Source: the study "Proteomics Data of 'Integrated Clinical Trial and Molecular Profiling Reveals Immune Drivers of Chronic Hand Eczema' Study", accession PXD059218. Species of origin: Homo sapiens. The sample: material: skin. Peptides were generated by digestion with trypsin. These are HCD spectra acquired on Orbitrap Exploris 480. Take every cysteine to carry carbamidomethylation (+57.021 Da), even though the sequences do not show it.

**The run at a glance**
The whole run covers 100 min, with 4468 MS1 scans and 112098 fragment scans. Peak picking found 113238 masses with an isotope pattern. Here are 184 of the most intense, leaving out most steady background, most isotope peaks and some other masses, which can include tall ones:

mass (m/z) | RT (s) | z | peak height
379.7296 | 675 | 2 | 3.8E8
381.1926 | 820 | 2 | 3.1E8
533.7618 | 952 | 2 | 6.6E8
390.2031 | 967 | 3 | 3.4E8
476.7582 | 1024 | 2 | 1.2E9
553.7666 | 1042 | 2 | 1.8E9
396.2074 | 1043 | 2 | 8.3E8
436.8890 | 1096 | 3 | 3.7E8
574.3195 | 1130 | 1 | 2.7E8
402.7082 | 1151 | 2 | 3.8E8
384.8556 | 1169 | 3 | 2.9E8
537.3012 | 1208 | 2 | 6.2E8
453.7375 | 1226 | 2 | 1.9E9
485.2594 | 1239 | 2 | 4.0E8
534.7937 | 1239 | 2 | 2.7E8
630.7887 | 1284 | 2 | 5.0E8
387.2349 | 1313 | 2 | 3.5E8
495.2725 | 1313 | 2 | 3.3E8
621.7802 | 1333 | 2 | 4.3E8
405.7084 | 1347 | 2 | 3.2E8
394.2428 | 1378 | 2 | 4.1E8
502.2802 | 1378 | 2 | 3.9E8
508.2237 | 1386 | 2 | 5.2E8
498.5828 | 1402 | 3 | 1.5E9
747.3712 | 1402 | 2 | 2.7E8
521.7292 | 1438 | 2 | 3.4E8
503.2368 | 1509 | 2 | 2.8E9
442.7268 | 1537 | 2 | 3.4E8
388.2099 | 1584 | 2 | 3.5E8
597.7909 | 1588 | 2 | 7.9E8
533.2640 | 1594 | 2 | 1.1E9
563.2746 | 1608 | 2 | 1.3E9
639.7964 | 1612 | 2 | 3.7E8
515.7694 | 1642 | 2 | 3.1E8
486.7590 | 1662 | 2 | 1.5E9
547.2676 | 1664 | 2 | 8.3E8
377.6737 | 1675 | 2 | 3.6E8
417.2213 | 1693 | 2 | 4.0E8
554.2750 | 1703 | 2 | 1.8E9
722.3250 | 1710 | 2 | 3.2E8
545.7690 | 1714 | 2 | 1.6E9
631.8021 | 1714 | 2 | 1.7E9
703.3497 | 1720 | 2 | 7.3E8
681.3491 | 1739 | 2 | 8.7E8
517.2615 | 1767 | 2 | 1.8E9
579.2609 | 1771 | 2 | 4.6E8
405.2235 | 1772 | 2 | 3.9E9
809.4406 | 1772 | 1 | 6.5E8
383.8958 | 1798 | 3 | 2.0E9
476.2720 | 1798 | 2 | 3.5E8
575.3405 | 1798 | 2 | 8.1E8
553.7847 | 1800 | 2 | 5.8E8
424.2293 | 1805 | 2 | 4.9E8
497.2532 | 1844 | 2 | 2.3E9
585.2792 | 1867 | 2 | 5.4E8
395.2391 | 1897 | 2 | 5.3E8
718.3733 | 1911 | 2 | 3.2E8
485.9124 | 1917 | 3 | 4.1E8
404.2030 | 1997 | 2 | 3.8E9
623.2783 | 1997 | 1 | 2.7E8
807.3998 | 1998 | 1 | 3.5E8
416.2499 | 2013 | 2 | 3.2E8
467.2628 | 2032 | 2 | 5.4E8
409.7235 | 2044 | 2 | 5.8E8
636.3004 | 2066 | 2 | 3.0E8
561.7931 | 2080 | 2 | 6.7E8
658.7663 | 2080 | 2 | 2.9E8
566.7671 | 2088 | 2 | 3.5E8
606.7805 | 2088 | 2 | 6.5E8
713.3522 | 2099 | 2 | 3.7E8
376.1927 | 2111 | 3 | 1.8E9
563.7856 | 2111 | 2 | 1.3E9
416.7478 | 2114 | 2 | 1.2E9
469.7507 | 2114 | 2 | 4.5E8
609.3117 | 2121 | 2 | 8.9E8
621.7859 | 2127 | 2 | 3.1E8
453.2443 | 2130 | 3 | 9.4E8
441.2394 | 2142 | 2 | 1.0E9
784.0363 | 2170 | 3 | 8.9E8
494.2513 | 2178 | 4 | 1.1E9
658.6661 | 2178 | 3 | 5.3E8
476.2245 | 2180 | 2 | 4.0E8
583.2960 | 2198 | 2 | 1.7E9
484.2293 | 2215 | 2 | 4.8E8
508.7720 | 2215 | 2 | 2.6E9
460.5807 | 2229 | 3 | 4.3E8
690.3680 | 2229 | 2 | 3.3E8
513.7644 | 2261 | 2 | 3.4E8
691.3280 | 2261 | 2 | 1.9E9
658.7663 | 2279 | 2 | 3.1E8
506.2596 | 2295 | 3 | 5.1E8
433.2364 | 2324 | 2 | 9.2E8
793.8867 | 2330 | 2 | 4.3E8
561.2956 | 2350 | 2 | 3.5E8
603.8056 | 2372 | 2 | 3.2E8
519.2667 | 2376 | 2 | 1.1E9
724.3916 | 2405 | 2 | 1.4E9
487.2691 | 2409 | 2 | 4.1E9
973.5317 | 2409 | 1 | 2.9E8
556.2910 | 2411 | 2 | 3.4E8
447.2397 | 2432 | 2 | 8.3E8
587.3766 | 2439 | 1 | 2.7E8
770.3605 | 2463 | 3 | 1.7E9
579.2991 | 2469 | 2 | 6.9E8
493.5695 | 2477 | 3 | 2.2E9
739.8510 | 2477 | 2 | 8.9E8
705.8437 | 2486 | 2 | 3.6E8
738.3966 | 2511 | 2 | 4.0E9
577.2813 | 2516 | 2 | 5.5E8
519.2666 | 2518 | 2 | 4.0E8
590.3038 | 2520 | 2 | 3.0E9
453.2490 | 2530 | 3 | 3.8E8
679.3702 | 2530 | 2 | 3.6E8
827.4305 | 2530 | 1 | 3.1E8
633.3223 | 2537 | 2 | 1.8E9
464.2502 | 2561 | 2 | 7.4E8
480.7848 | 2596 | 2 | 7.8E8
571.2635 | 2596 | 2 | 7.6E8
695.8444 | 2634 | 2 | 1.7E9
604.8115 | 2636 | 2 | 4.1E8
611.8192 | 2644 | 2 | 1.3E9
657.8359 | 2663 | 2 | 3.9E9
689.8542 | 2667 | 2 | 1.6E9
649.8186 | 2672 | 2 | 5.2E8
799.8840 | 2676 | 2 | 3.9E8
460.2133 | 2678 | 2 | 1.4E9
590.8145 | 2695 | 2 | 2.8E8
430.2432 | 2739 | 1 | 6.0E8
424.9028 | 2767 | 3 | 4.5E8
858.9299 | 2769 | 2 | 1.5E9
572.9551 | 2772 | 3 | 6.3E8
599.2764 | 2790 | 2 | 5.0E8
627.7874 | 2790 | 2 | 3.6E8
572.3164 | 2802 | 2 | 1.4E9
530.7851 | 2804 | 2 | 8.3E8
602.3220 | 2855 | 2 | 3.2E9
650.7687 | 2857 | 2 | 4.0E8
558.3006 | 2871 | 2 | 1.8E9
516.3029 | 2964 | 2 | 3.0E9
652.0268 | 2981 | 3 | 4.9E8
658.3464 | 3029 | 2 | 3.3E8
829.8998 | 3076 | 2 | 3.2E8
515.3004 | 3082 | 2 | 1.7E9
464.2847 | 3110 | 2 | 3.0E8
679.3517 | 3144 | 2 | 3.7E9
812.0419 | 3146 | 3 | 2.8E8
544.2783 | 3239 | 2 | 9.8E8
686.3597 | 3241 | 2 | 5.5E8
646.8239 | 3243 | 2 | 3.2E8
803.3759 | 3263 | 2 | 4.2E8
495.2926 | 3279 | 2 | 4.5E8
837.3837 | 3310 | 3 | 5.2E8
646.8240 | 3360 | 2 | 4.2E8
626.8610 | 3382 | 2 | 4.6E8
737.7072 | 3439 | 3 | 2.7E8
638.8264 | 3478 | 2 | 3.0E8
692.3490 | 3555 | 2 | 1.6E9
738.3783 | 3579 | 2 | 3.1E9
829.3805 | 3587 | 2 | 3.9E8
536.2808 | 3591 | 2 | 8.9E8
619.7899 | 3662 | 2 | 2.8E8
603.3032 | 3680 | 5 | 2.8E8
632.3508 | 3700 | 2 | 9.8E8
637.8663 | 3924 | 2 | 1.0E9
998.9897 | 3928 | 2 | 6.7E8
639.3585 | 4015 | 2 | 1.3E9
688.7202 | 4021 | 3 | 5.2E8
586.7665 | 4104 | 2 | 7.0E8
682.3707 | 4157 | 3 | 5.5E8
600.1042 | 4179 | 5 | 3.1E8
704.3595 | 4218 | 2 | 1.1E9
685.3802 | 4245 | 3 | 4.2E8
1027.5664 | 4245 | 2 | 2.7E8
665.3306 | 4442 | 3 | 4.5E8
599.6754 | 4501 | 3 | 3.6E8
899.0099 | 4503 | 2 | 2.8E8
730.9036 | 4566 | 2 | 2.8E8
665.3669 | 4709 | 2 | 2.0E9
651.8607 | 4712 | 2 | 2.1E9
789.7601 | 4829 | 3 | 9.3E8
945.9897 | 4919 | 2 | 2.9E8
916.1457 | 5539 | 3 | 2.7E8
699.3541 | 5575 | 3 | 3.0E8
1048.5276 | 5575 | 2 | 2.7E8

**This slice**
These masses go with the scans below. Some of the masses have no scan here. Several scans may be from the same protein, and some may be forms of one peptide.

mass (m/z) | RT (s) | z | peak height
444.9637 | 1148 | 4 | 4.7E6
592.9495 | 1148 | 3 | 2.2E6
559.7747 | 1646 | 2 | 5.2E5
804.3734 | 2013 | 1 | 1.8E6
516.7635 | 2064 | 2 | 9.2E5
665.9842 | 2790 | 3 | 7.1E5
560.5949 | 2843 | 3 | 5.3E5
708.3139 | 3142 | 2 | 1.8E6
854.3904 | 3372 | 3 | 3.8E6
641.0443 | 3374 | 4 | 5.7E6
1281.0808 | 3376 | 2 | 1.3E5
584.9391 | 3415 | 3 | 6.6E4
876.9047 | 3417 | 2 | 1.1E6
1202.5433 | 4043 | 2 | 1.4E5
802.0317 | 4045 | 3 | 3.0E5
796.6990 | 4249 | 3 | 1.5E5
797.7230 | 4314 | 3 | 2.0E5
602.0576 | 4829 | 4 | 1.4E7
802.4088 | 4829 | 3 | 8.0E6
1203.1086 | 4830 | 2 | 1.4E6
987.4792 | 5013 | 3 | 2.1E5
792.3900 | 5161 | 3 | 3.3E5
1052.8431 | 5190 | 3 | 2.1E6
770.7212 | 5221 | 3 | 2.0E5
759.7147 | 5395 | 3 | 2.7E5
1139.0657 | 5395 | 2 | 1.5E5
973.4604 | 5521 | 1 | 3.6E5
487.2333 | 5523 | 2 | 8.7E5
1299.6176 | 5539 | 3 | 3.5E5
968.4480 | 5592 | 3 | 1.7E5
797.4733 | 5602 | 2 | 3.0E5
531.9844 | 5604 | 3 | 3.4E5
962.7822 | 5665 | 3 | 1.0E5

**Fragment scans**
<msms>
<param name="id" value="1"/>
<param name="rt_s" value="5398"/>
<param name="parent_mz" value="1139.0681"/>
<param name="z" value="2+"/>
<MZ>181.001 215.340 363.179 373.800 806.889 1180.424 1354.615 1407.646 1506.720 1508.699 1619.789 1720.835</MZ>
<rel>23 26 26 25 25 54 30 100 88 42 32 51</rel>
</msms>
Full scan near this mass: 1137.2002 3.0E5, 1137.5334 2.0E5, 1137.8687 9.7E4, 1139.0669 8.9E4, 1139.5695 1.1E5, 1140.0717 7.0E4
Fragment matches: 363.179 = y(3)+ +GMR; 1407.646 = y(12)+; 1619.789 = y(14)+ +IV; 1720.835 = y(15)+ +T
Peptide matches:
- TLDNLTIVTTDLEQEVEGMR | fairly confident
Protein: Keratin, type I cytoskeletal 23 (KRT23, Q9C075) (or a close relative)

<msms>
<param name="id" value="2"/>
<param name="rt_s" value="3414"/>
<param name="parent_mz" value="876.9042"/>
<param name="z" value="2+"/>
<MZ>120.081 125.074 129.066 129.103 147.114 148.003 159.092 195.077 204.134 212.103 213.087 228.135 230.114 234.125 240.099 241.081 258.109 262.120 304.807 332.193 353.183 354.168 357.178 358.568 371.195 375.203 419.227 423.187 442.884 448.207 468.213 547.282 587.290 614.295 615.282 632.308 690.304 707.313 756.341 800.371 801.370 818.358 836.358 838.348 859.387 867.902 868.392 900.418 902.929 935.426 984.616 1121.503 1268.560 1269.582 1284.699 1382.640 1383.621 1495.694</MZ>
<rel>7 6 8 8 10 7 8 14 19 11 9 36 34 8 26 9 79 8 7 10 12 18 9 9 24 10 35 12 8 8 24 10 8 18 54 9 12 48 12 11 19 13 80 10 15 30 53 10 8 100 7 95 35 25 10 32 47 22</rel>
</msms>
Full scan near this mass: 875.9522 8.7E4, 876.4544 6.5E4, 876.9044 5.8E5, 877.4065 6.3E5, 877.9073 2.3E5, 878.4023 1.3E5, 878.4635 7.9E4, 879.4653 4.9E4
Fragment matches: 147.114 = y(1)+ +K; 204.134 = y(2)+ +G; 332.193 = y(3)+ +Q; 419.227 = y(4)+ +S; 547.282 = y(5)+ +Q; 707.313 = y(6)+ +C; 836.358 = y(7)+ +E; 935.426 = y(8)+ +V; 468.213 = y(8)++; 1121.503 = y(9)+ +W; 1268.560 = y(10)+ +F; 1382.640 = y(11)+ +N; 1495.694 = y(12)+ +I; 258.109 = b(2)+ +QE; 371.195 = b(3)+ +I; 632.308 = b(5)+ +NF; 129.103 = y(1)-H2O+; 818.358 = y(7)-H2O+; 240.099 = b(2)-H2O+; 241.081 = b(2)-NH3+; 353.183 = b(3)-H2O+; 354.168 = b(3)-NH3+; 614.295 = b(5)-H2O+; 615.282 = b(5)-NH3+; 800.371 = b(6)-H2O+; 801.370 = b(6)-NH3+; 900.418 = b(7)-NH3+; 230.114 = a(2)+; 867.902 = precursor-H2O++; 868.392 = precursor-NH3++; 228.135 = int IN; 234.125 = int NF-CO; 262.120 = int NF; 357.178 = int EIN; 375.203 = int INF; 120.081 = immonium F; 159.092 = immonium W
Peptide matches:
- QEINFWVECQSQGK | confident
Protein: Serpin B12 (SERPINB12, Q96P63)

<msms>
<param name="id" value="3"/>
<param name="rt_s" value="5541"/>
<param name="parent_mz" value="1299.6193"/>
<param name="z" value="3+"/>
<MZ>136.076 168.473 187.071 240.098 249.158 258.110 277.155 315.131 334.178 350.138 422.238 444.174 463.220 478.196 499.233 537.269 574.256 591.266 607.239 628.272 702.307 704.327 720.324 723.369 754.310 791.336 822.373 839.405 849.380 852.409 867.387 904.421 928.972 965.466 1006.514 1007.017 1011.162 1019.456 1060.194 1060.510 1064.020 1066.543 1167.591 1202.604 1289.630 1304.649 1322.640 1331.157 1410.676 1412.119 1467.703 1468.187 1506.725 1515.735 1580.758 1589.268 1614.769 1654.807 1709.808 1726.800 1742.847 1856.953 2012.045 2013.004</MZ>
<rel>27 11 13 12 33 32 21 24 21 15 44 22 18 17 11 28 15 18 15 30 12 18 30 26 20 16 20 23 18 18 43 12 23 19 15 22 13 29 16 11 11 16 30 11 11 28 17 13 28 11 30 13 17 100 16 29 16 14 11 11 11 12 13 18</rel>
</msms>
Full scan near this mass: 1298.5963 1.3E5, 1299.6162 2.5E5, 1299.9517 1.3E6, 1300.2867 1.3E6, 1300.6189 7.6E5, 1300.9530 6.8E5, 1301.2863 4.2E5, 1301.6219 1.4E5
Fragment matches: 422.238 = y(3)+ +FQK; 537.269 = y(4)+ +D; 723.369 = y(6)+ +SV; 852.409 = y(7)+ +E; 1066.543 = y(9)+ +TI; 1167.591 = y(10)+ +T; 1304.649 = y(11)+ +H; 1467.703 = y(12)+ +Y; 1614.769 = y(13)+ +F; 1742.847 = y(14)+ +Q; 2012.045 = y(17)+ +GVI; 1006.514 = y(17)++; 1064.020 = y(18)++ +D; 1410.676 = y(23)++; 1515.735 = y(25)++ +PI; 1589.268 = y(26)++ +F; 277.155 = b(2)+ +LY; 334.178 = b(3)+ +G; 463.220 = b(4)+ +E; 720.324 = b(6)+ +QE; 867.387 = b(7)+ +F; 1506.725 = y(25)-H2O++; 1580.758 = y(26)-NH3++; 574.256 = b(5)-NH3+; 702.307 = b(6)-H2O+; 849.380 = b(7)-H2O+; 1060.510 = b(9)-NH3+; 249.158 = a(2)+; 187.071 = int GE; 240.098 = int EQ-H2O; 258.110 = int EQ; 315.131 = int GEQ; 350.138 = int YGE; 444.174 = int GEQE; 478.196 = int YGEQ; 499.233 = int PICQ; 791.336 = int PICQEY; 136.076 = immonium Y; 1007.017 = y(17)++ 13C
Peptide matches:
- LYGEQEFPICQEYLDGVIQFYHTTIESVDFQK | confident
Protein: Serpin B12 (SERPINB12, Q96P63)

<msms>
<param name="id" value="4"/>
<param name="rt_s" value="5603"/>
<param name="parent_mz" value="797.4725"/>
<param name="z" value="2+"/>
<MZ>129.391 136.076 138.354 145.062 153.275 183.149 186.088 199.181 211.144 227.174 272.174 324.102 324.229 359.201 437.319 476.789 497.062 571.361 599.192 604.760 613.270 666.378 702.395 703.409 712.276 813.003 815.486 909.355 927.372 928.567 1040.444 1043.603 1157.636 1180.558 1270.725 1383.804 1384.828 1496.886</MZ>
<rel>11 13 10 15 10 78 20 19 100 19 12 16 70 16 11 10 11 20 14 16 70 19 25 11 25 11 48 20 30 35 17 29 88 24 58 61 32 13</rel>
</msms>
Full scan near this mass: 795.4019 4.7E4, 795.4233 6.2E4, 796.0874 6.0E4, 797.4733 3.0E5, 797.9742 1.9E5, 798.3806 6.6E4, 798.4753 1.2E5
Fragment matches: 272.174 = y(2)+ +PR; 359.201 = y(3)+ +S; 571.361 = y(5)+ +VL; 702.395 = y(6)+ +M; 815.486 = y(7)+ +L; 928.567 = y(8)+ +L; 1043.603 = y(9)+ +D; 1157.636 = y(10)+ +N; 1270.725 = y(11)+ +L; 1383.804 = y(12)+ +L; 1496.886 = y(13)+ +L; 211.144 = b(2)+ +PL; 324.229 = b(3)+ +L; 437.319 = b(4)+ +L; 666.378 = b(6)+ +ND; 183.149 = a(2)+; 199.181 = int LL-CO; 227.174 = int LL
Peptide matches:
- PLLLNDLLMVLSPR | confident
Protein: Clathrin heavy chain 1 (CLTC, Q00610)

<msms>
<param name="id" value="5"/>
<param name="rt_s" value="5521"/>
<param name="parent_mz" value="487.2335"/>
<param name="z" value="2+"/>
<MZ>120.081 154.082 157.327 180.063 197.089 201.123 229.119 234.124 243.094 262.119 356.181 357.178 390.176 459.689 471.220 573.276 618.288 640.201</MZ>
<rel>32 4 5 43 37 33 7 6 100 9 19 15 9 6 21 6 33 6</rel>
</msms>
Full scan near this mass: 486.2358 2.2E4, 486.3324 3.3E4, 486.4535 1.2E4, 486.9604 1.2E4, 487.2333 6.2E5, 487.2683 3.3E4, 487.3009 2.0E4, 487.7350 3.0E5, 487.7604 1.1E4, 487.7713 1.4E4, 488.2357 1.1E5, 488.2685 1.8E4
Fragment matches: 618.288 = y(6)+; 243.094 = b(2)+ +(+42.01)-AE; 356.181 = b(3)+ +L; 357.178 = y(7)-H2O++
Peptide matches:
- (+42.01)-AELEGAGER | fairly confident
Protein: Isoform 2 of Negative elongation factor B (NELFB, Q8WX92-2)

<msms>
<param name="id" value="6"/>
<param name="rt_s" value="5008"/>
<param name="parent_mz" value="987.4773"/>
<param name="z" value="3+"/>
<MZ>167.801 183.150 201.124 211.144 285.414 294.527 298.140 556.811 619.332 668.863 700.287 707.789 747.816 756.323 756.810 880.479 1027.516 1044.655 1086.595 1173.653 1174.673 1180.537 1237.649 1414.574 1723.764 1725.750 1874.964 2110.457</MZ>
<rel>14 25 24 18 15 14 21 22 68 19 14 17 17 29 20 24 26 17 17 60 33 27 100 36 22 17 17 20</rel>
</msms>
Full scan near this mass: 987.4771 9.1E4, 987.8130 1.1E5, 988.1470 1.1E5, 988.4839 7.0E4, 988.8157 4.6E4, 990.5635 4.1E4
Fragment matches: 880.479 = y(8)+; 1027.516 = y(9)+ +M(+15.99); 1237.649 = y(11)+ +PL; 619.332 = y(11)++; 668.863 = y(12)++ +V; 1414.574 = b(12)+; 707.789 = b(12)++; 756.323 = b(13)++ +P; 1723.764 = b(15)+ +LV; 1173.653 = y(11)-CH4SO+; 298.140 = b(3)-H2O+; 201.124 = a(2)+; 183.150 = int PL-CO; 211.144 = int PL
Peptide matches:
- DISILQCHGDCDPLVPLM(+15.99)FGSLTVEK | tentative
Protein: Acyl-protein thioesterase 1 (LYPLA1, O75608), if the peptide is right

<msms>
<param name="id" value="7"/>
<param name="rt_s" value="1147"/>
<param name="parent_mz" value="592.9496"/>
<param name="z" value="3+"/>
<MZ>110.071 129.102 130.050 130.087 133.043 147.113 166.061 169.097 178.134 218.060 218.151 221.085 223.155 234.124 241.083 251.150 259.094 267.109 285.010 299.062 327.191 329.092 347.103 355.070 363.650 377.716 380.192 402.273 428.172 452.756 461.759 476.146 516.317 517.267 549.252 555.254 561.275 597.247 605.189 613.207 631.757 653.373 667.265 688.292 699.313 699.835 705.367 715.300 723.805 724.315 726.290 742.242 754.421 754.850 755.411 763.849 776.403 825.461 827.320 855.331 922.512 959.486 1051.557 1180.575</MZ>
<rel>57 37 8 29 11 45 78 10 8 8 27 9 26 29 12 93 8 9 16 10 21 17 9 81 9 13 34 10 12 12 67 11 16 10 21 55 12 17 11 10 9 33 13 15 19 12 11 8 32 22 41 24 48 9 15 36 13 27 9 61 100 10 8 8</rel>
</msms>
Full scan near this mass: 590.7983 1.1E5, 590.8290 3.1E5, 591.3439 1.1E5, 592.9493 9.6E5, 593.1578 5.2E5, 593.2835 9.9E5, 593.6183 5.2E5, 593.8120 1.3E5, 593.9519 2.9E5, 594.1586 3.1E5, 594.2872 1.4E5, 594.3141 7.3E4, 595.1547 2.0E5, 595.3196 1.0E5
Fragment matches: 147.113 = y(1)+ +K; 218.151 = y(2)+ +A; 402.273 = y(4)+ +AL; 516.317 = y(5)+ +N; 653.373 = y(6)+ +H; 327.191 = y(6)++; 754.421 = y(7)+ +T; 377.716 = y(7)++; 825.461 = y(8)+ +A; 922.512 = y(9)+ +P; 461.759 = y(9)++; 1051.557 = y(10)+ +E; 763.849 = y(14)++; 555.254 = y(15)+++ +H; 251.150 = b(2)+ +IH; 380.192 = b(3)+ +E; 597.247 = b(5)+ +GC; 726.290 = b(6)+ +E; 363.650 = b(6)++; 855.331 = b(7)+ +E; 428.172 = b(7)++; 688.292 = b(12)++; 723.805 = b(13)++ +A; 129.102 = y(1)-H2O+; 130.087 = y(1)-NH3+; 452.756 = y(9)-H2O++; 754.850 = y(14)-H2O++; 715.300 = b(13)-NH3++; 223.155 = a(2)+; 169.097 = int PA; 218.060 = int GC; 241.083 = int EE-H2O; 259.094 = int EE; 267.109 = int HE; 329.092 = int EGC-H2O; 347.103 = int EGC; 476.146 = int EGCE; 110.071 = immonium H; 133.043 = immonium C(cam)
Peptide matches:
- IHEGCEEPATHNALAK | confident
Protein: Clathrin heavy chain 1 (CLTC, Q00610)

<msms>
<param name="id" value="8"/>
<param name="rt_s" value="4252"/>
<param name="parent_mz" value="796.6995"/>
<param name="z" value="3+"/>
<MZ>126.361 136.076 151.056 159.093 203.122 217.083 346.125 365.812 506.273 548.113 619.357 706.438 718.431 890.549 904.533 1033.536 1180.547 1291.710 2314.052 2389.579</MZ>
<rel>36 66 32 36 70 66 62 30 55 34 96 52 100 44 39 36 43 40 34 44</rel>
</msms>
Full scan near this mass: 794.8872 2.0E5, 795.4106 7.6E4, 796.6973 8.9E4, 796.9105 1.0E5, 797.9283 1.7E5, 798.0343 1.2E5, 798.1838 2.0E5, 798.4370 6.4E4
Fragment matches: 506.273 = y(4)+; 619.357 = y(5)+ +L; 718.431 = y(6)+ +V; 904.533 = y(8)+ +SV; 203.122 = a(2)+; 346.125 = int SEE; 159.093 = immonium W
Peptide matches:
- MVAWSSSENM(+15.99)SEESVVLSFPR | doubtful
- M(+15.99)VAWSSSENMSEESVVLSFPR | doubtful
Protein: Serpin B12 (SERPINB12, Q96P63), if the peptide is right

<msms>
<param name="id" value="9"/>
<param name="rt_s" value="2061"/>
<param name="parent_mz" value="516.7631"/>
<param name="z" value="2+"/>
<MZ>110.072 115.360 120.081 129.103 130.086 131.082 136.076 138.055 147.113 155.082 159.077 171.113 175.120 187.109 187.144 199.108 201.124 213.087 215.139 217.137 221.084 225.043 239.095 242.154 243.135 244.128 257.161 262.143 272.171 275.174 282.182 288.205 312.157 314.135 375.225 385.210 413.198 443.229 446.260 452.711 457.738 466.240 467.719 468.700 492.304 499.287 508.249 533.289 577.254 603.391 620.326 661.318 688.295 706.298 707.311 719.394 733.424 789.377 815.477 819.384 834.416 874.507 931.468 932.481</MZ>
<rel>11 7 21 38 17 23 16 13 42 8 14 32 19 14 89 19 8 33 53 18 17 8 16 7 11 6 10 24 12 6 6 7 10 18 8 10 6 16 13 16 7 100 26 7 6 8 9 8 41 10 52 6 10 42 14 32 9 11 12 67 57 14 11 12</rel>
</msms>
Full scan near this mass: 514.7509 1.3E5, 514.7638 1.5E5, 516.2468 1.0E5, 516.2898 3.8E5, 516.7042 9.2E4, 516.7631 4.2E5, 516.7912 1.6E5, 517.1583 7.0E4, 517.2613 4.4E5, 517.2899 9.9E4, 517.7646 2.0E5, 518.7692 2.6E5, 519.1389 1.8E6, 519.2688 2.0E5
Fragment matches: 147.113 = y(1)+ +K; 262.143 = y(2)+ +D; 375.225 = y(3)+ +L; 446.260 = y(4)+ +A; 533.289 = y(5)+ +S; 620.326 = y(6)+ +S; 719.394 = y(7)+ +V; 834.416 = y(8)+ +D; 931.468 = y(9)+ +P; 466.240 = y(9)++; 199.108 = b(2)+ +TP; 314.135 = b(3)+ +D; 413.198 = b(4)+ +V; 129.103 = y(1)-H2O+; 130.086 = y(1)-NH3+; 244.128 = y(2)-H2O+; 171.113 = a(2)+; 385.210 = a(4)+; 508.249 = precursor-NH3++; 312.157 = int PDV
Peptide matches:
- TPDVSSALDK | confident
Protein: Apolipoprotein C-I (APOC1, P02654)

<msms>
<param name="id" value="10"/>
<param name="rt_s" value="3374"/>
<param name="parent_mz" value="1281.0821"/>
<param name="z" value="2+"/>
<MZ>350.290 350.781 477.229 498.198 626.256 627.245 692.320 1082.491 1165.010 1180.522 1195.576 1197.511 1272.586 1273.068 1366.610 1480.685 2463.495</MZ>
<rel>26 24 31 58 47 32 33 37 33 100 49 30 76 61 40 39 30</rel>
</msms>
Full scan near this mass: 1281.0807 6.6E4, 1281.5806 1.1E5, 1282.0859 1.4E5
Fragment matches: 477.229 = y(4)+; 692.320 = y(6)+ +SQ; 1366.610 = y(11)+; 498.198 = b(5)+; 626.256 = b(6)+ +Q; 1082.491 = b(10)+; 1195.576 = b(11)+ +L; 1272.586 = precursor-NH3++
Peptide matches:
- SDSAHQIDEVLHFNEFSQNESK | fairly confident
Protein: Serpin B12 (SERPINB12, Q96P63)

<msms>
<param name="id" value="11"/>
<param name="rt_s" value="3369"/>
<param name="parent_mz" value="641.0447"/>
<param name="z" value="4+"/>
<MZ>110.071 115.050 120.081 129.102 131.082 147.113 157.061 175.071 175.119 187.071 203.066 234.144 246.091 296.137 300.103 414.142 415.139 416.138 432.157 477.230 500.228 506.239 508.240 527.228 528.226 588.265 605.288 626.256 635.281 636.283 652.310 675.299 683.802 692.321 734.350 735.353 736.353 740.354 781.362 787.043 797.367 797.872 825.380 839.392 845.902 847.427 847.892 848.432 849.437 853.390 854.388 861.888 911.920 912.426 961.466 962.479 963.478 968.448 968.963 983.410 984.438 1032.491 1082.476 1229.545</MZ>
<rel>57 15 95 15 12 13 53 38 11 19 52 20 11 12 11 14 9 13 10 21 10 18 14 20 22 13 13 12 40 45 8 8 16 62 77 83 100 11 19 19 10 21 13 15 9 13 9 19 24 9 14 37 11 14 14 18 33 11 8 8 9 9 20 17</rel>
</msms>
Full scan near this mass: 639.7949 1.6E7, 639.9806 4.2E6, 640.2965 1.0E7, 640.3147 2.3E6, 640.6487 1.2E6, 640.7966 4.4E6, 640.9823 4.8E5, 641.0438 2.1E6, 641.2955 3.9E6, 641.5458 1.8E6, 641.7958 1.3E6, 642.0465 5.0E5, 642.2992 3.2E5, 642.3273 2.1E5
Same neutral mass as scan 10, in a different charge state and at about the same time. Recurring here: scan 10's b(6)+, b(10)+, y(4)+ and y(6)+.
Fragment matches: 147.113 = y(1)+ +K; 234.144 = y(2)+ +S; 477.230 = y(4)+ +NE; 605.288 = y(5)+ +Q; 692.321 = y(6)+ +S; 839.392 = y(7)+ +F; 968.448 = y(8)+ +E; 1229.545 = y(10)+ +FN; 683.802 = y(11)++ +H; 854.388 = y(14)++ +EVL; 911.920 = y(15)++ +D; 1032.491 = y(17)++ +QI; 734.350 = y(18)+++ +H; 787.043 = y(20)+++ +SA; 825.380 = y(21)+++ +D; 203.066 = b(2)+ +SD; 626.256 = b(6)+; 983.410 = b(9)+ +IDE; 1082.476 = b(10)+ +V; 740.354 = b(13)++ +LHF; 797.367 = b(14)++ +N; 861.888 = b(15)++ +E; 129.102 = y(1)-H2O+; 588.265 = y(5)-NH3+; 675.299 = y(6)-NH3+; 781.362 = y(13)-NH3++; 845.902 = y(14)-NH3++; 853.390 = b(15)-NH3++; 175.071 = a(2)+; 296.137 = int SAH; 110.071 = immonium H; 120.081 = immonium F; 912.426 = y(15)++ 13C
Peptide matches:
- SDSAHQIDEVLHFNEFSQNESK | confident
Protein: Serpin B12 (SERPINB12, Q96P63)

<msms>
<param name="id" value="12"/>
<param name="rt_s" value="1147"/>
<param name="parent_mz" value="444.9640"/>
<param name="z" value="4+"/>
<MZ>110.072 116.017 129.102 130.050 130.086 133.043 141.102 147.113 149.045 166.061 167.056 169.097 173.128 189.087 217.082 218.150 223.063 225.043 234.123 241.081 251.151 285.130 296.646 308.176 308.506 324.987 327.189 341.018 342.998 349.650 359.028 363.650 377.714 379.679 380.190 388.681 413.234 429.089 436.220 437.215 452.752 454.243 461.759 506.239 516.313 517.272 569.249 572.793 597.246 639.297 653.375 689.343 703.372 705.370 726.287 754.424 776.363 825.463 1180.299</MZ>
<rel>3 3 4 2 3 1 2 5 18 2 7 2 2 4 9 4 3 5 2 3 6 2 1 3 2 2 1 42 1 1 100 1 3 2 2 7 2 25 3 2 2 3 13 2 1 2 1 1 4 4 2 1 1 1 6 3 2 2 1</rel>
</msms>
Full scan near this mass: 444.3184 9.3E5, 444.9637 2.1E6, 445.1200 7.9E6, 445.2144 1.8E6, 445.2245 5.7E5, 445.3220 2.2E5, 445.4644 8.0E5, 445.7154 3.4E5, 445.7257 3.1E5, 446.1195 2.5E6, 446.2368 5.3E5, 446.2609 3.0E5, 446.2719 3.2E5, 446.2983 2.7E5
The same neutral mass as scan 7, at another charge and at about the same time. The peaks in common include scan 7's y(2)+, y(5)+, y(6)+, y(6)++, y(7)+, y(7)++, y(8)+ and y(9)++.
Fragment matches: 147.113 = y(1)+ +K; 218.150 = y(2)+ +A; 516.313 = y(5)+ +NAL; 653.375 = y(6)+ +H; 327.189 = y(6)++; 754.424 = y(7)+ +T; 377.714 = y(7)++; 825.463 = y(8)+ +A; 413.234 = y(8)++; 461.759 = y(9)++ +P; 308.176 = y(9)+++; 251.151 = b(2)+ +IH; 380.190 = b(3)+ +E; 437.215 = b(4)+ +G; 597.246 = b(5)+ +C; 726.287 = b(6)+ +E; 363.650 = b(6)++; 129.102 = y(1)-H2O+; 130.086 = y(1)-NH3+; 452.752 = y(9)-H2O++; 517.272 = y(10)-H2O++; 569.249 = a(5)+; 110.072 = immonium H; 133.043 = immonium C(cam)
Peptide matches:
- IHEGCEEPATHNALAK | confident
Protein: Clathrin heavy chain 1 (CLTC, Q00610)

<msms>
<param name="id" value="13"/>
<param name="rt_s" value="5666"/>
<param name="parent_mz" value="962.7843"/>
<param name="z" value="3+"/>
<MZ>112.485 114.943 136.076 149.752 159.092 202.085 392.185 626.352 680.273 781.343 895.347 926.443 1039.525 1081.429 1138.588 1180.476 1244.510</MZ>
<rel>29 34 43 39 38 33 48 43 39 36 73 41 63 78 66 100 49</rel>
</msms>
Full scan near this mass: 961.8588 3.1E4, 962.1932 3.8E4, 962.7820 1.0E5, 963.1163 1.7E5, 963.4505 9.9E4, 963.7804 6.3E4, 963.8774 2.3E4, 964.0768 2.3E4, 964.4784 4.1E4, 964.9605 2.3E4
Fragment matches: 895.347 = y(7)+; 1081.429 = y(8)+ +W; 926.443 = b(8)+; 1039.525 = b(9)+ +L; 1138.588 = b(10)+ +V; 392.185 = int LYD; 136.076 = immonium Y; 159.092 = immonium W
Peptide matches:
- QPGCLLEQLVLYDIYWSEEMEDR | fairly confident
Protein: Ribonuclease inhibitor (RNH1, P13489)

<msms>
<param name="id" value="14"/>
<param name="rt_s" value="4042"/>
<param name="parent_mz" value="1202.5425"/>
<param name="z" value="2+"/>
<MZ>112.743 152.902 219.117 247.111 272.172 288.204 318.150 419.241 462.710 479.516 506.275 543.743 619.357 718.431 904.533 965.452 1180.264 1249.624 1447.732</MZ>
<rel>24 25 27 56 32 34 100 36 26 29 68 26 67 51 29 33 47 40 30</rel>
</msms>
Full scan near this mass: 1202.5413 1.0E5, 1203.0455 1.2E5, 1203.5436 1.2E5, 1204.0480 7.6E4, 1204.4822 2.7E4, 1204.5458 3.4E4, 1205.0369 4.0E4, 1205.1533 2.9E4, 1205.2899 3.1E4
Fragment matches: 272.172 = y(2)+ +PR; 419.241 = y(3)+ +F; 506.275 = y(4)+ +S; 619.357 = y(5)+ +L; 718.431 = y(6)+ +V; 904.533 = y(8)+ +SV; 1249.624 = y(11)+ +SEE; 247.111 = b(2)+ +M(+15.99)V; 318.150 = b(3)+ +A; 219.117 = a(2)+
Peptide matches:
- M(+15.99)VAWSSSENM(+15.99)SEESVVLSFPR | fairly confident
Protein: Serpin B12 (SERPINB12, Q96P63)

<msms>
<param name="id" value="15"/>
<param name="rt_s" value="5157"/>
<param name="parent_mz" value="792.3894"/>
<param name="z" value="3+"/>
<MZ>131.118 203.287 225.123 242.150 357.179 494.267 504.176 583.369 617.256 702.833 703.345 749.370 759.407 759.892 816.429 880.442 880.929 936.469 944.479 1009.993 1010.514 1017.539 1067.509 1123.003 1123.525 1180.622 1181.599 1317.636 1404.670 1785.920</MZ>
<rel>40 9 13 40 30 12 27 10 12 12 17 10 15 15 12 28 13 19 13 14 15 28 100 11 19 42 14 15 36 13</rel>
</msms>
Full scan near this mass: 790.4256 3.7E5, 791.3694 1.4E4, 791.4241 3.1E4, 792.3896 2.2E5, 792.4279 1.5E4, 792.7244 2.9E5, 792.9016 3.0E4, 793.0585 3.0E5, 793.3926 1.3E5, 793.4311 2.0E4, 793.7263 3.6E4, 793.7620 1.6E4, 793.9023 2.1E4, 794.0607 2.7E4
Fragment matches: 1017.539 = y(8)+; 1317.636 = y(10)+ +HY; 1404.670 = y(11)+ +S; 702.833 = y(11)++; 880.442 = y(14)++ +EII; 944.479 = y(15)++ +Q; 1009.993 = y(16)++ +M; 1067.509 = y(17)++ +D; 242.150 = b(2)+ +LQ; 357.179 = b(3)+ +D; 225.123 = b(2)-NH3+; 504.176 = int DMQE
Peptide matches:
- LQDMQEIISHYEEELTQLR | fairly confident
Protein: Keratin, type I cytoskeletal 23 (KRT23, Q9C075) (or a close relative)

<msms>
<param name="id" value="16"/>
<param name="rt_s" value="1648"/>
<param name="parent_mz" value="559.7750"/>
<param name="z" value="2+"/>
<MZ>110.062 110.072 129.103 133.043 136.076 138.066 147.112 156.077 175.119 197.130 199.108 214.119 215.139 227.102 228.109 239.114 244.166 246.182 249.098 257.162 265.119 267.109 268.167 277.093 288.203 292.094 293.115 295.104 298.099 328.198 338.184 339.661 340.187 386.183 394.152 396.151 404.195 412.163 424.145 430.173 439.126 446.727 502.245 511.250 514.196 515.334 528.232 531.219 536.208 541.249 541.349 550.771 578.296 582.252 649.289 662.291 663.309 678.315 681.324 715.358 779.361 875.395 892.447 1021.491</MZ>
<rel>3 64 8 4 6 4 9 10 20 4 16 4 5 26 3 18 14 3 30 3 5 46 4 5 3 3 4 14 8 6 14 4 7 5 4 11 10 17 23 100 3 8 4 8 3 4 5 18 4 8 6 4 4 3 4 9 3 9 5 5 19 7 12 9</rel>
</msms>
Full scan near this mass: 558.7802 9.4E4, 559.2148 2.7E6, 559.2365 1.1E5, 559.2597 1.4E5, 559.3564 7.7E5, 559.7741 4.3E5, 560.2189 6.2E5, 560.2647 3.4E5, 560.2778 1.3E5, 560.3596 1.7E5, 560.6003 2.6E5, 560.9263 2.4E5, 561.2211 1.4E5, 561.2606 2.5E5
Fragment matches: 147.112 = y(1)+ +K; 244.166 = y(2)+ +P; 404.195 = y(3)+ +C; 541.249 = y(4)+ +H; 678.315 = y(5)+ +H; 339.661 = y(5)++; 779.361 = y(6)+ +T; 892.447 = y(7)+ +I; 446.727 = y(7)++; 1021.491 = y(8)+ +E; 511.250 = y(8)++; 227.102 = b(2)+ +PE; 340.187 = b(3)+ +I; 578.296 = b(5)+ +TH; 715.358 = b(6)+ +H; 875.395 = b(7)+ +C; 129.103 = y(1)-H2O+; 502.245 = y(8)-H2O++; 199.108 = a(2)+; 550.771 = precursor-H2O++; 536.208 = int THHC; 110.072 = immonium H; 133.043 = immonium C(cam)
Peptide matches:
- PEITHHCPK | confident
Protein: Cell division control protein 42 homolog (CDC42, P60953)

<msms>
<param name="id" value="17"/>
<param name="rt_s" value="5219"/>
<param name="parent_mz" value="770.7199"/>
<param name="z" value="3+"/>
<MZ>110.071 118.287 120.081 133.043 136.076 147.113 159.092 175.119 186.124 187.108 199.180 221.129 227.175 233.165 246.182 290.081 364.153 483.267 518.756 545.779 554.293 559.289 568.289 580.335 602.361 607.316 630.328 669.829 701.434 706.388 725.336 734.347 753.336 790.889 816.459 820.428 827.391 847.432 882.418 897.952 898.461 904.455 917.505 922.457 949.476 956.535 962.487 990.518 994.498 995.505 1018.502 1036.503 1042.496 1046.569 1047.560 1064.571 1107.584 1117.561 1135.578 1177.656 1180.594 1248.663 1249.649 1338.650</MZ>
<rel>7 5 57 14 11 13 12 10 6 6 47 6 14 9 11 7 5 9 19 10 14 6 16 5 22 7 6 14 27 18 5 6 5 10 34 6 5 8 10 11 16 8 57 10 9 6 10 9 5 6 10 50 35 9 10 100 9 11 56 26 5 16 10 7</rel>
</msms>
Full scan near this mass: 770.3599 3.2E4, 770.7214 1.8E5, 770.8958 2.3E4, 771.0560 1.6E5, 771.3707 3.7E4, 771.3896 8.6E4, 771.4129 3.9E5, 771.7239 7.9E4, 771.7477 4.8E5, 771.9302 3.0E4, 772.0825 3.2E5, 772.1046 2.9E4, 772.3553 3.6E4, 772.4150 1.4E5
Fragment matches: 147.113 = y(1)+ +K; 246.182 = y(2)+ +V; 734.347 = y(12)++; 790.889 = y(13)++ +L; 847.432 = y(14)++ +L; 897.952 = y(15)++ +T; 962.487 = y(16)++ +E; 1042.496 = y(17)++ +C; 227.175 = b(2)+ +LL; 994.498 = b(8)+; 725.336 = y(12)-H2O++; 199.180 = a(2)+; 133.043 = immonium C(cam); 159.092 = immonium W; 898.461 = y(15)++ 13C; 995.505 = b(8)+ 13C
Peptide matches:
- LLCETLLEPGCQLESLWVK plus a sodium ion in place of a proton (+21.982 Da), site not determined | fairly confident
Protein: Ribonuclease inhibitor (RNH1, P13489)

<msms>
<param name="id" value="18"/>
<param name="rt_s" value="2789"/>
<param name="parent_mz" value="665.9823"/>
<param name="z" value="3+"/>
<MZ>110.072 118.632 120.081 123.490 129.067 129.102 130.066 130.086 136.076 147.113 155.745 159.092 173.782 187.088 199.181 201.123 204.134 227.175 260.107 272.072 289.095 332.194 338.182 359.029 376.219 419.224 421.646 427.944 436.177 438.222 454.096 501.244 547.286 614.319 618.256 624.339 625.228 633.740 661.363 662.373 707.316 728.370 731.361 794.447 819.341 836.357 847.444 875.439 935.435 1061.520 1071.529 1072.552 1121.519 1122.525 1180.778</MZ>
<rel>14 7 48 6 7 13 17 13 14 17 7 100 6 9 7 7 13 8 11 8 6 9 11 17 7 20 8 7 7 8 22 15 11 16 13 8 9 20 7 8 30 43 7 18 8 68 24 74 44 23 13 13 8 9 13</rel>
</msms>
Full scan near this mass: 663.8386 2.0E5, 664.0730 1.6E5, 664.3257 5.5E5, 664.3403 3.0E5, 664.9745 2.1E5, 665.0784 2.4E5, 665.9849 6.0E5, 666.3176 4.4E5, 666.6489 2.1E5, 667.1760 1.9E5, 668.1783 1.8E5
Against scan 2, this peptide measures about 243.13 Da heavier. Recurring here: scan 2's y(2)+, y(3)+, y(4)+, y(5)+, y(6)+, y(7)+, y(8)+ and y(9)+. Moved by the same mass: scan 2's b(2)+ to 501.244 (b(4)+ here), b(3)+ to 614.319 (b(5)+ here), b(5)+ to 875.439 (b(7)+ here).
Fragment matches: 147.113 = y(1)+ +K; 204.134 = y(2)+ +G; 332.194 = y(3)+ +Q; 419.224 = y(4)+ +S; 547.286 = y(5)+ +Q; 707.316 = y(6)+ +C; 836.357 = y(7)+ +E; 935.435 = y(8)+ +V; 1121.519 = y(9)+ +W; 501.244 = b(4)+; 614.319 = b(5)+ +I; 728.370 = b(6)+ +N; 875.439 = b(7)+ +F; 438.222 = b(7)++; 1061.520 = b(8)+ +W; 129.102 = y(1)-H2O+; 130.086 = y(1)-NH3+; 819.341 = y(7)-NH3+; 847.444 = a(7)+; 289.095 = int CQ; 120.081 = immonium F; 159.092 = immonium W; 1122.525 = y(9)+ 13C
Peptide matches:
- SRQEINFWVECQSQGK | confident
Protein: Serpin B12 (SERPINB12, Q96P63)

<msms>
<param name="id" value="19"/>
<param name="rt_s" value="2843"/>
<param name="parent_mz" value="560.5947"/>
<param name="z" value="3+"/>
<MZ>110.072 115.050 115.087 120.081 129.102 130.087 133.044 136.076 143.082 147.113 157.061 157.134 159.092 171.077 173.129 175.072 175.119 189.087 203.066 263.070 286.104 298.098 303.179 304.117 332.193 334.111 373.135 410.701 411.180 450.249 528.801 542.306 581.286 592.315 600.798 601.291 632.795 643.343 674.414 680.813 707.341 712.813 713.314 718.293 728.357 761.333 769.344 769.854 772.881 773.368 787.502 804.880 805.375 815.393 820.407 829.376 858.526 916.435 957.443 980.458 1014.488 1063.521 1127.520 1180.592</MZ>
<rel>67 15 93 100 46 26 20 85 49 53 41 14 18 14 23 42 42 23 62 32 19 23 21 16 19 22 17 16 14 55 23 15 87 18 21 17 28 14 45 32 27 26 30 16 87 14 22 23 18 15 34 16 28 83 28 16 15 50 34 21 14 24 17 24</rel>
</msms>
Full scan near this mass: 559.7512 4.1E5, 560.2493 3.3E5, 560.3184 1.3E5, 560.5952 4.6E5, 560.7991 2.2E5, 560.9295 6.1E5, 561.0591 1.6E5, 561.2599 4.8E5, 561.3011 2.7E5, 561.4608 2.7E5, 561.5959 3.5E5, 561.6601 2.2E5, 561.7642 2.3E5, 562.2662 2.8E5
Fragment matches: 147.113 = y(1)+ +K; 332.193 = y(3)+ +NA; 592.315 = y(5)+ +M(+15.99)L; 707.341 = y(6)+ +D; 980.458 = y(8)+ +CI; 1127.520 = y(9)+ +F; 632.795 = y(10)++ +H; 712.813 = y(11)++ +C; 769.344 = y(12)++ +L; 804.880 = y(13)++ +A; 143.082 = b(2)+ +AA; 129.102 = y(1)-H2O+; 130.087 = y(1)-NH3+; 643.343 = y(6)-CH4SO+; 1063.521 = y(9)-CH4SO+; 600.798 = y(10)-CH4SO++; 680.813 = y(11)-CH4SO++; 115.087 = a(2)+; 411.180 = int LCH; 110.072 = immonium H; 120.081 = immonium F; 133.044 = immonium C(cam); 713.314 = y(11)++ 13C; 805.375 = y(13)++ 13C
Peptide matches:
- AALCHFCIDM(+15.99)LNAK | confident
Protein: Alpha-soluble NSF attachment protein (NAPA, P54920)
Likely co-fragmented peptide: SDTSFMFQR/2 at m/z 559.75, with 175.119 = y(1)+; 203.066 = b(2)+; 303.179 = y(2)+; 304.117 = b(3)+; 450.249 = y(3)+; 581.286 = y(4)+; 728.357 = y(5)+; 815.393 = y(6)+; 916.435 = y(7)+

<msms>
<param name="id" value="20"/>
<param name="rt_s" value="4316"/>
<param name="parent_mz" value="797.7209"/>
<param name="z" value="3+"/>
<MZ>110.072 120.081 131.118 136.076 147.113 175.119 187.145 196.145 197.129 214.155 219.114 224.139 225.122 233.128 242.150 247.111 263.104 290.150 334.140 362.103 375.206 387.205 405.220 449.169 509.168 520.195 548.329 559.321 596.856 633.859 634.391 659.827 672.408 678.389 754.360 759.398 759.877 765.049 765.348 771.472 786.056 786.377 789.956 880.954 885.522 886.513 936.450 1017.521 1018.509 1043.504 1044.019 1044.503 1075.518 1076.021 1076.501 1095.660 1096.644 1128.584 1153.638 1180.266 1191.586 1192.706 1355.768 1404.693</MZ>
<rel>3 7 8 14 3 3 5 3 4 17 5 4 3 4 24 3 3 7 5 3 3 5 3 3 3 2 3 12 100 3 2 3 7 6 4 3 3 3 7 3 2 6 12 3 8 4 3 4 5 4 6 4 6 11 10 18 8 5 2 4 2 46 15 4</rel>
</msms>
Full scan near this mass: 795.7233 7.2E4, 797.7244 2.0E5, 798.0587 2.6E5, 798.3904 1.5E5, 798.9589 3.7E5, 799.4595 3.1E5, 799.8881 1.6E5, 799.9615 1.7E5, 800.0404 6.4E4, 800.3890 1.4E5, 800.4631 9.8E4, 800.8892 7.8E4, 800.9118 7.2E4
Relative to scan 15, the neutral mass is about 15.99 Da heavier. Recurring here: scan 15's b(2)+, y(8)+ and y(11)+. Moved by the same mass, divided by the ion's charge: that scan's y(17)++ to 1075.518.
Fragment matches: 175.119 = y(1)+ +R; 1017.521 = y(8)+; 1404.693 = y(11)+ +SHY; 759.398 = y(12)++ +I; 1075.518 = y(17)++; 242.150 = b(2)+ +LQ; 224.139 = b(2)-H2O+; 225.122 = b(2)-NH3+; 214.155 = a(2)+; 110.072 = immonium H; 136.076 = immonium Y; 1076.021 = y(17)++ 13C
Peptide matches:
- LQDM(+15.99)QEIISHYEEELTQLR | fairly confident
Protein: Keratin, type I cytoskeletal 23 (KRT23, Q9C075) (or a close relative)

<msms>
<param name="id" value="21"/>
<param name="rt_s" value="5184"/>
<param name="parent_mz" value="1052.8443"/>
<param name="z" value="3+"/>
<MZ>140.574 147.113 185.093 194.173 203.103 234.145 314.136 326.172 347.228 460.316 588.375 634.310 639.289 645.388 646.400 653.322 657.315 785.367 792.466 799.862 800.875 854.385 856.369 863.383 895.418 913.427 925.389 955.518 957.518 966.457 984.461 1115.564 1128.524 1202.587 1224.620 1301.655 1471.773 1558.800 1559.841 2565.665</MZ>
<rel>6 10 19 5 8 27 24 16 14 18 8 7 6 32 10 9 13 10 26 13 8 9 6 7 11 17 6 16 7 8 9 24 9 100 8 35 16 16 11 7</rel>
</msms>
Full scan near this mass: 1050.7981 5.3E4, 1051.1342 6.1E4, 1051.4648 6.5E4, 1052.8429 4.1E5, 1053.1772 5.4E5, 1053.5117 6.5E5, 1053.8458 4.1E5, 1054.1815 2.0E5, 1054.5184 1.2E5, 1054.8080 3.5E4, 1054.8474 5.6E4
Fragment matches: 147.113 = y(1)+ +K; 234.145 = y(2)+ +S; 347.228 = y(3)+ +L; 460.316 = y(4)+ +L; 588.375 = y(5)+ +Q; 645.388 = y(6)+ +G; 792.466 = y(7)+ +F; 955.518 = y(8)+ +Y; 1115.564 = y(9)+ +C; 1202.587 = y(10)+ +S; 1301.655 = y(11)+ +V; 1471.773 = y(13)+ +GL; 1558.800 = y(14)+ +S; 203.103 = b(2)+ +TT; 657.315 = b(6)+; 785.367 = b(7)+ +Q; 913.427 = b(8)+ +Q; 984.461 = b(9)+ +A; 1128.524 = b(11)+ +GS; 185.093 = b(2)-H2O+; 314.136 = b(3)-H2O+; 639.289 = b(6)-H2O+; 895.418 = b(8)-H2O+; 966.457 = b(9)-H2O+; 326.172 = int PLD; 653.322 = int PLDQQA
Peptide matches:
- TTEPLDQQAGSLNNESGLVSCYFGQLLSK | confident
Protein: a variant or close relative of Serpin B12 (SERPINB12, Q96P63)

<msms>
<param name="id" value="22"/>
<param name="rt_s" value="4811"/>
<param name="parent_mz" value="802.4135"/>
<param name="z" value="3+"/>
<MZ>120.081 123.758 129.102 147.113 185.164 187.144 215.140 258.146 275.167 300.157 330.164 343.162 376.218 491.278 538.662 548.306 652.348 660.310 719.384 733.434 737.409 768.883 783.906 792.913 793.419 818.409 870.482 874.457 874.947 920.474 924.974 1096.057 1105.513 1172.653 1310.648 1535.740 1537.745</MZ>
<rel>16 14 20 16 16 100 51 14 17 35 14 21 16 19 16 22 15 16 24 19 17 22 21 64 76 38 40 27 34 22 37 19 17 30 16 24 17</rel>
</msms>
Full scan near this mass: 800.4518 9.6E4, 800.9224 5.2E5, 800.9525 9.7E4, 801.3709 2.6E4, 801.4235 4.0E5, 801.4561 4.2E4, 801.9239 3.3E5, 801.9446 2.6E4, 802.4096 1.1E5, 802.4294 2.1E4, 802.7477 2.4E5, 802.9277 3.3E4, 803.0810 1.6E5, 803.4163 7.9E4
Fragment matches: 147.113 = y(1)+ +K; 491.278 = y(4)+ +GMR; 719.384 = y(6)+ +VE; 1105.513 = y(9)+ +EQE; 1535.740 = y(13)+; 874.457 = y(15)++ +IV; 924.974 = y(16)++ +T; 1096.057 = y(19)++ +DNL; 215.140 = b(2)+ +TL; 330.164 = b(3)+ +D; 870.482 = b(8)+; 129.102 = y(1)-H2O+; 187.144 = a(2)+; 343.162 = int LDN
Peptide matches:
- TLDNLTIVTTDLEQEVEGMRK | fairly confident
Protein: Keratin, type I cytoskeletal 23 (KRT23, Q9C075) (or a close relative)

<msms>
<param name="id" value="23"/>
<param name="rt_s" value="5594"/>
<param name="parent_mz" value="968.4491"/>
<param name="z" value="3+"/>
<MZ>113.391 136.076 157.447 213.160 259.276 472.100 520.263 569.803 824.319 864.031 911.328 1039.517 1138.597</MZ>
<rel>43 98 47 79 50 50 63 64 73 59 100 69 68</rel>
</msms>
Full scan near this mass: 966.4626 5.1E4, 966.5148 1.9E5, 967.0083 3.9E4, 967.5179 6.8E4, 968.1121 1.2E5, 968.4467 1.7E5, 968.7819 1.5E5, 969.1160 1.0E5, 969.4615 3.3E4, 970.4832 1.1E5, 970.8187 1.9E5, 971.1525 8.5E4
Fragment matches: 824.319 = y(6)+; 911.328 = y(7)+ +S; 1039.517 = b(9)+; 1138.597 = b(10)+ +V; 213.160 = int LV; 136.076 = immonium Y
Peptide matches:
- QPGCLLEQLVLYDIYWSEEM(+15.99)EDR picked at isotope +1 | tentative
Protein: Ribonuclease inhibitor (RNH1, P13489), if the peptide is right

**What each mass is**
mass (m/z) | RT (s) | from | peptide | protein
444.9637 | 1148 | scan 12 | IHEGCEEPATHNALAK | CLTC
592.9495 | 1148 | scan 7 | IHEGCEEPATHNALAK | CLTC
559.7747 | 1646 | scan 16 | PEITHHCPK | CDC42
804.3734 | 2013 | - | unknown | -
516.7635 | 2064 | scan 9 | TPDVSSALDK | APOC1
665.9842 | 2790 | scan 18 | SRQEINFWVECQSQGK | SERPINB12
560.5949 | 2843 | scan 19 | AALCHFCIDM(+15.99)LNAK | NAPA
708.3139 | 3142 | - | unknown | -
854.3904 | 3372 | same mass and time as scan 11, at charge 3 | SDSAHQIDEVLHFNEFSQNESK | SERPINB12
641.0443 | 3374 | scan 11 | SDSAHQIDEVLHFNEFSQNESK | SERPINB12
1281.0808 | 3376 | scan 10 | SDSAHQIDEVLHFNEFSQNESK | SERPINB12
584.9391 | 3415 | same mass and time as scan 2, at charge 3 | QEINFWVECQSQGK | SERPINB12
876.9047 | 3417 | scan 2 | QEINFWVECQSQGK | SERPINB12
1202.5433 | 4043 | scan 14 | M(+15.99)VAWSSSENM(+15.99)SEESVVLSFPR | SERPINB12
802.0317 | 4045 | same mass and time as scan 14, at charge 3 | M(+15.99)VAWSSSENM(+15.99)SEESVVLSFPR | SERPINB12
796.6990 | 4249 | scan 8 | MVAWSSSENM(+15.99)SEESVVLSFPR (only a guess) | SERPINB12, if the peptide is right
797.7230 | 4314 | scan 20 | LQDM(+15.99)QEIISHYEEELTQLR | KRT23 (or a close relative)
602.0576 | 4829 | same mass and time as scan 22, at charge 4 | TLDNLTIVTTDLEQEVEGMRK | KRT23 (or a close relative)
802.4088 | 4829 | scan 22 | TLDNLTIVTTDLEQEVEGMRK | KRT23 (or a close relative)
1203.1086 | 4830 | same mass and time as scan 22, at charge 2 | TLDNLTIVTTDLEQEVEGMRK | KRT23 (or a close relative)
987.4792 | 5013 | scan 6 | DISILQCHGDCDPLVPLM(+15.99)FGSLTVEK (uncertain) | LYPLA1, if the peptide is right
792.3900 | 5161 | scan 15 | LQDMQEIISHYEEELTQLR | KRT23 (or a close relative)
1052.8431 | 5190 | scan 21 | TTEPLDQQAGSLNNESGLVSCYFGQLLSK | a variant or close relative of SERPINB12
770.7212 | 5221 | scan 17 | LLCETLLEPGCQLESLWVK + a sodium ion in place of a proton (+21.982 Da) (site open) | RNH1
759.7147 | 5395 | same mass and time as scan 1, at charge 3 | TLDNLTIVTTDLEQEVEGMR | KRT23 (or a close relative)
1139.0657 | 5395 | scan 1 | TLDNLTIVTTDLEQEVEGMR | KRT23 (or a close relative)
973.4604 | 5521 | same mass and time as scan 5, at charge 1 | (+42.01)-AELEGAGER | NELFB
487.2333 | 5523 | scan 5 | (+42.01)-AELEGAGER | NELFB
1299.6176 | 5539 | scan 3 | LYGEQEFPICQEYLDGVIQFYHTTIESVDFQK | SERPINB12
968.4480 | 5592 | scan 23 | QPGCLLEQLVLYDIYWSEEM(+15.99)EDR picked at isotope +1 (uncertain) | RNH1, if the peptide is right
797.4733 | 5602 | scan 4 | PLLLNDLLMVLSPR | CLTC
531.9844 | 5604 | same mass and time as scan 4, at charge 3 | PLLLNDLLMVLSPR | CLTC
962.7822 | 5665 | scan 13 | QPGCLLEQLVLYDIYWSEEMEDR | RNH1

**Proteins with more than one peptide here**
- Scans 1, 15, 20 and 22: 3 peptides of Keratin, type I cytoskeletal 23 (KRT23, Q9C075). These scans cover residues 181-201 and 326-344 of its 422 residues.
- Scans 2, 3, 10, 11, 14, 18 and 21: 6 peptides of Serpin B12 (SERPINB12, Q96P63) or of its close relatives. Scan 8 may belong here too.
- Scans 4, 7 and 12: 2 peptides of Clathrin heavy chain 1 (CLTC, Q00610). These scans cover residues 866-881 and 1416-1429 of its 1675 residues.
- Scans 13 and 17: 2 peptides of Ribonuclease inhibitor (RNH1, P13489). These scans cover residues 303-321 and 424-446 of its 461 residues. Scan 23 may belong here too.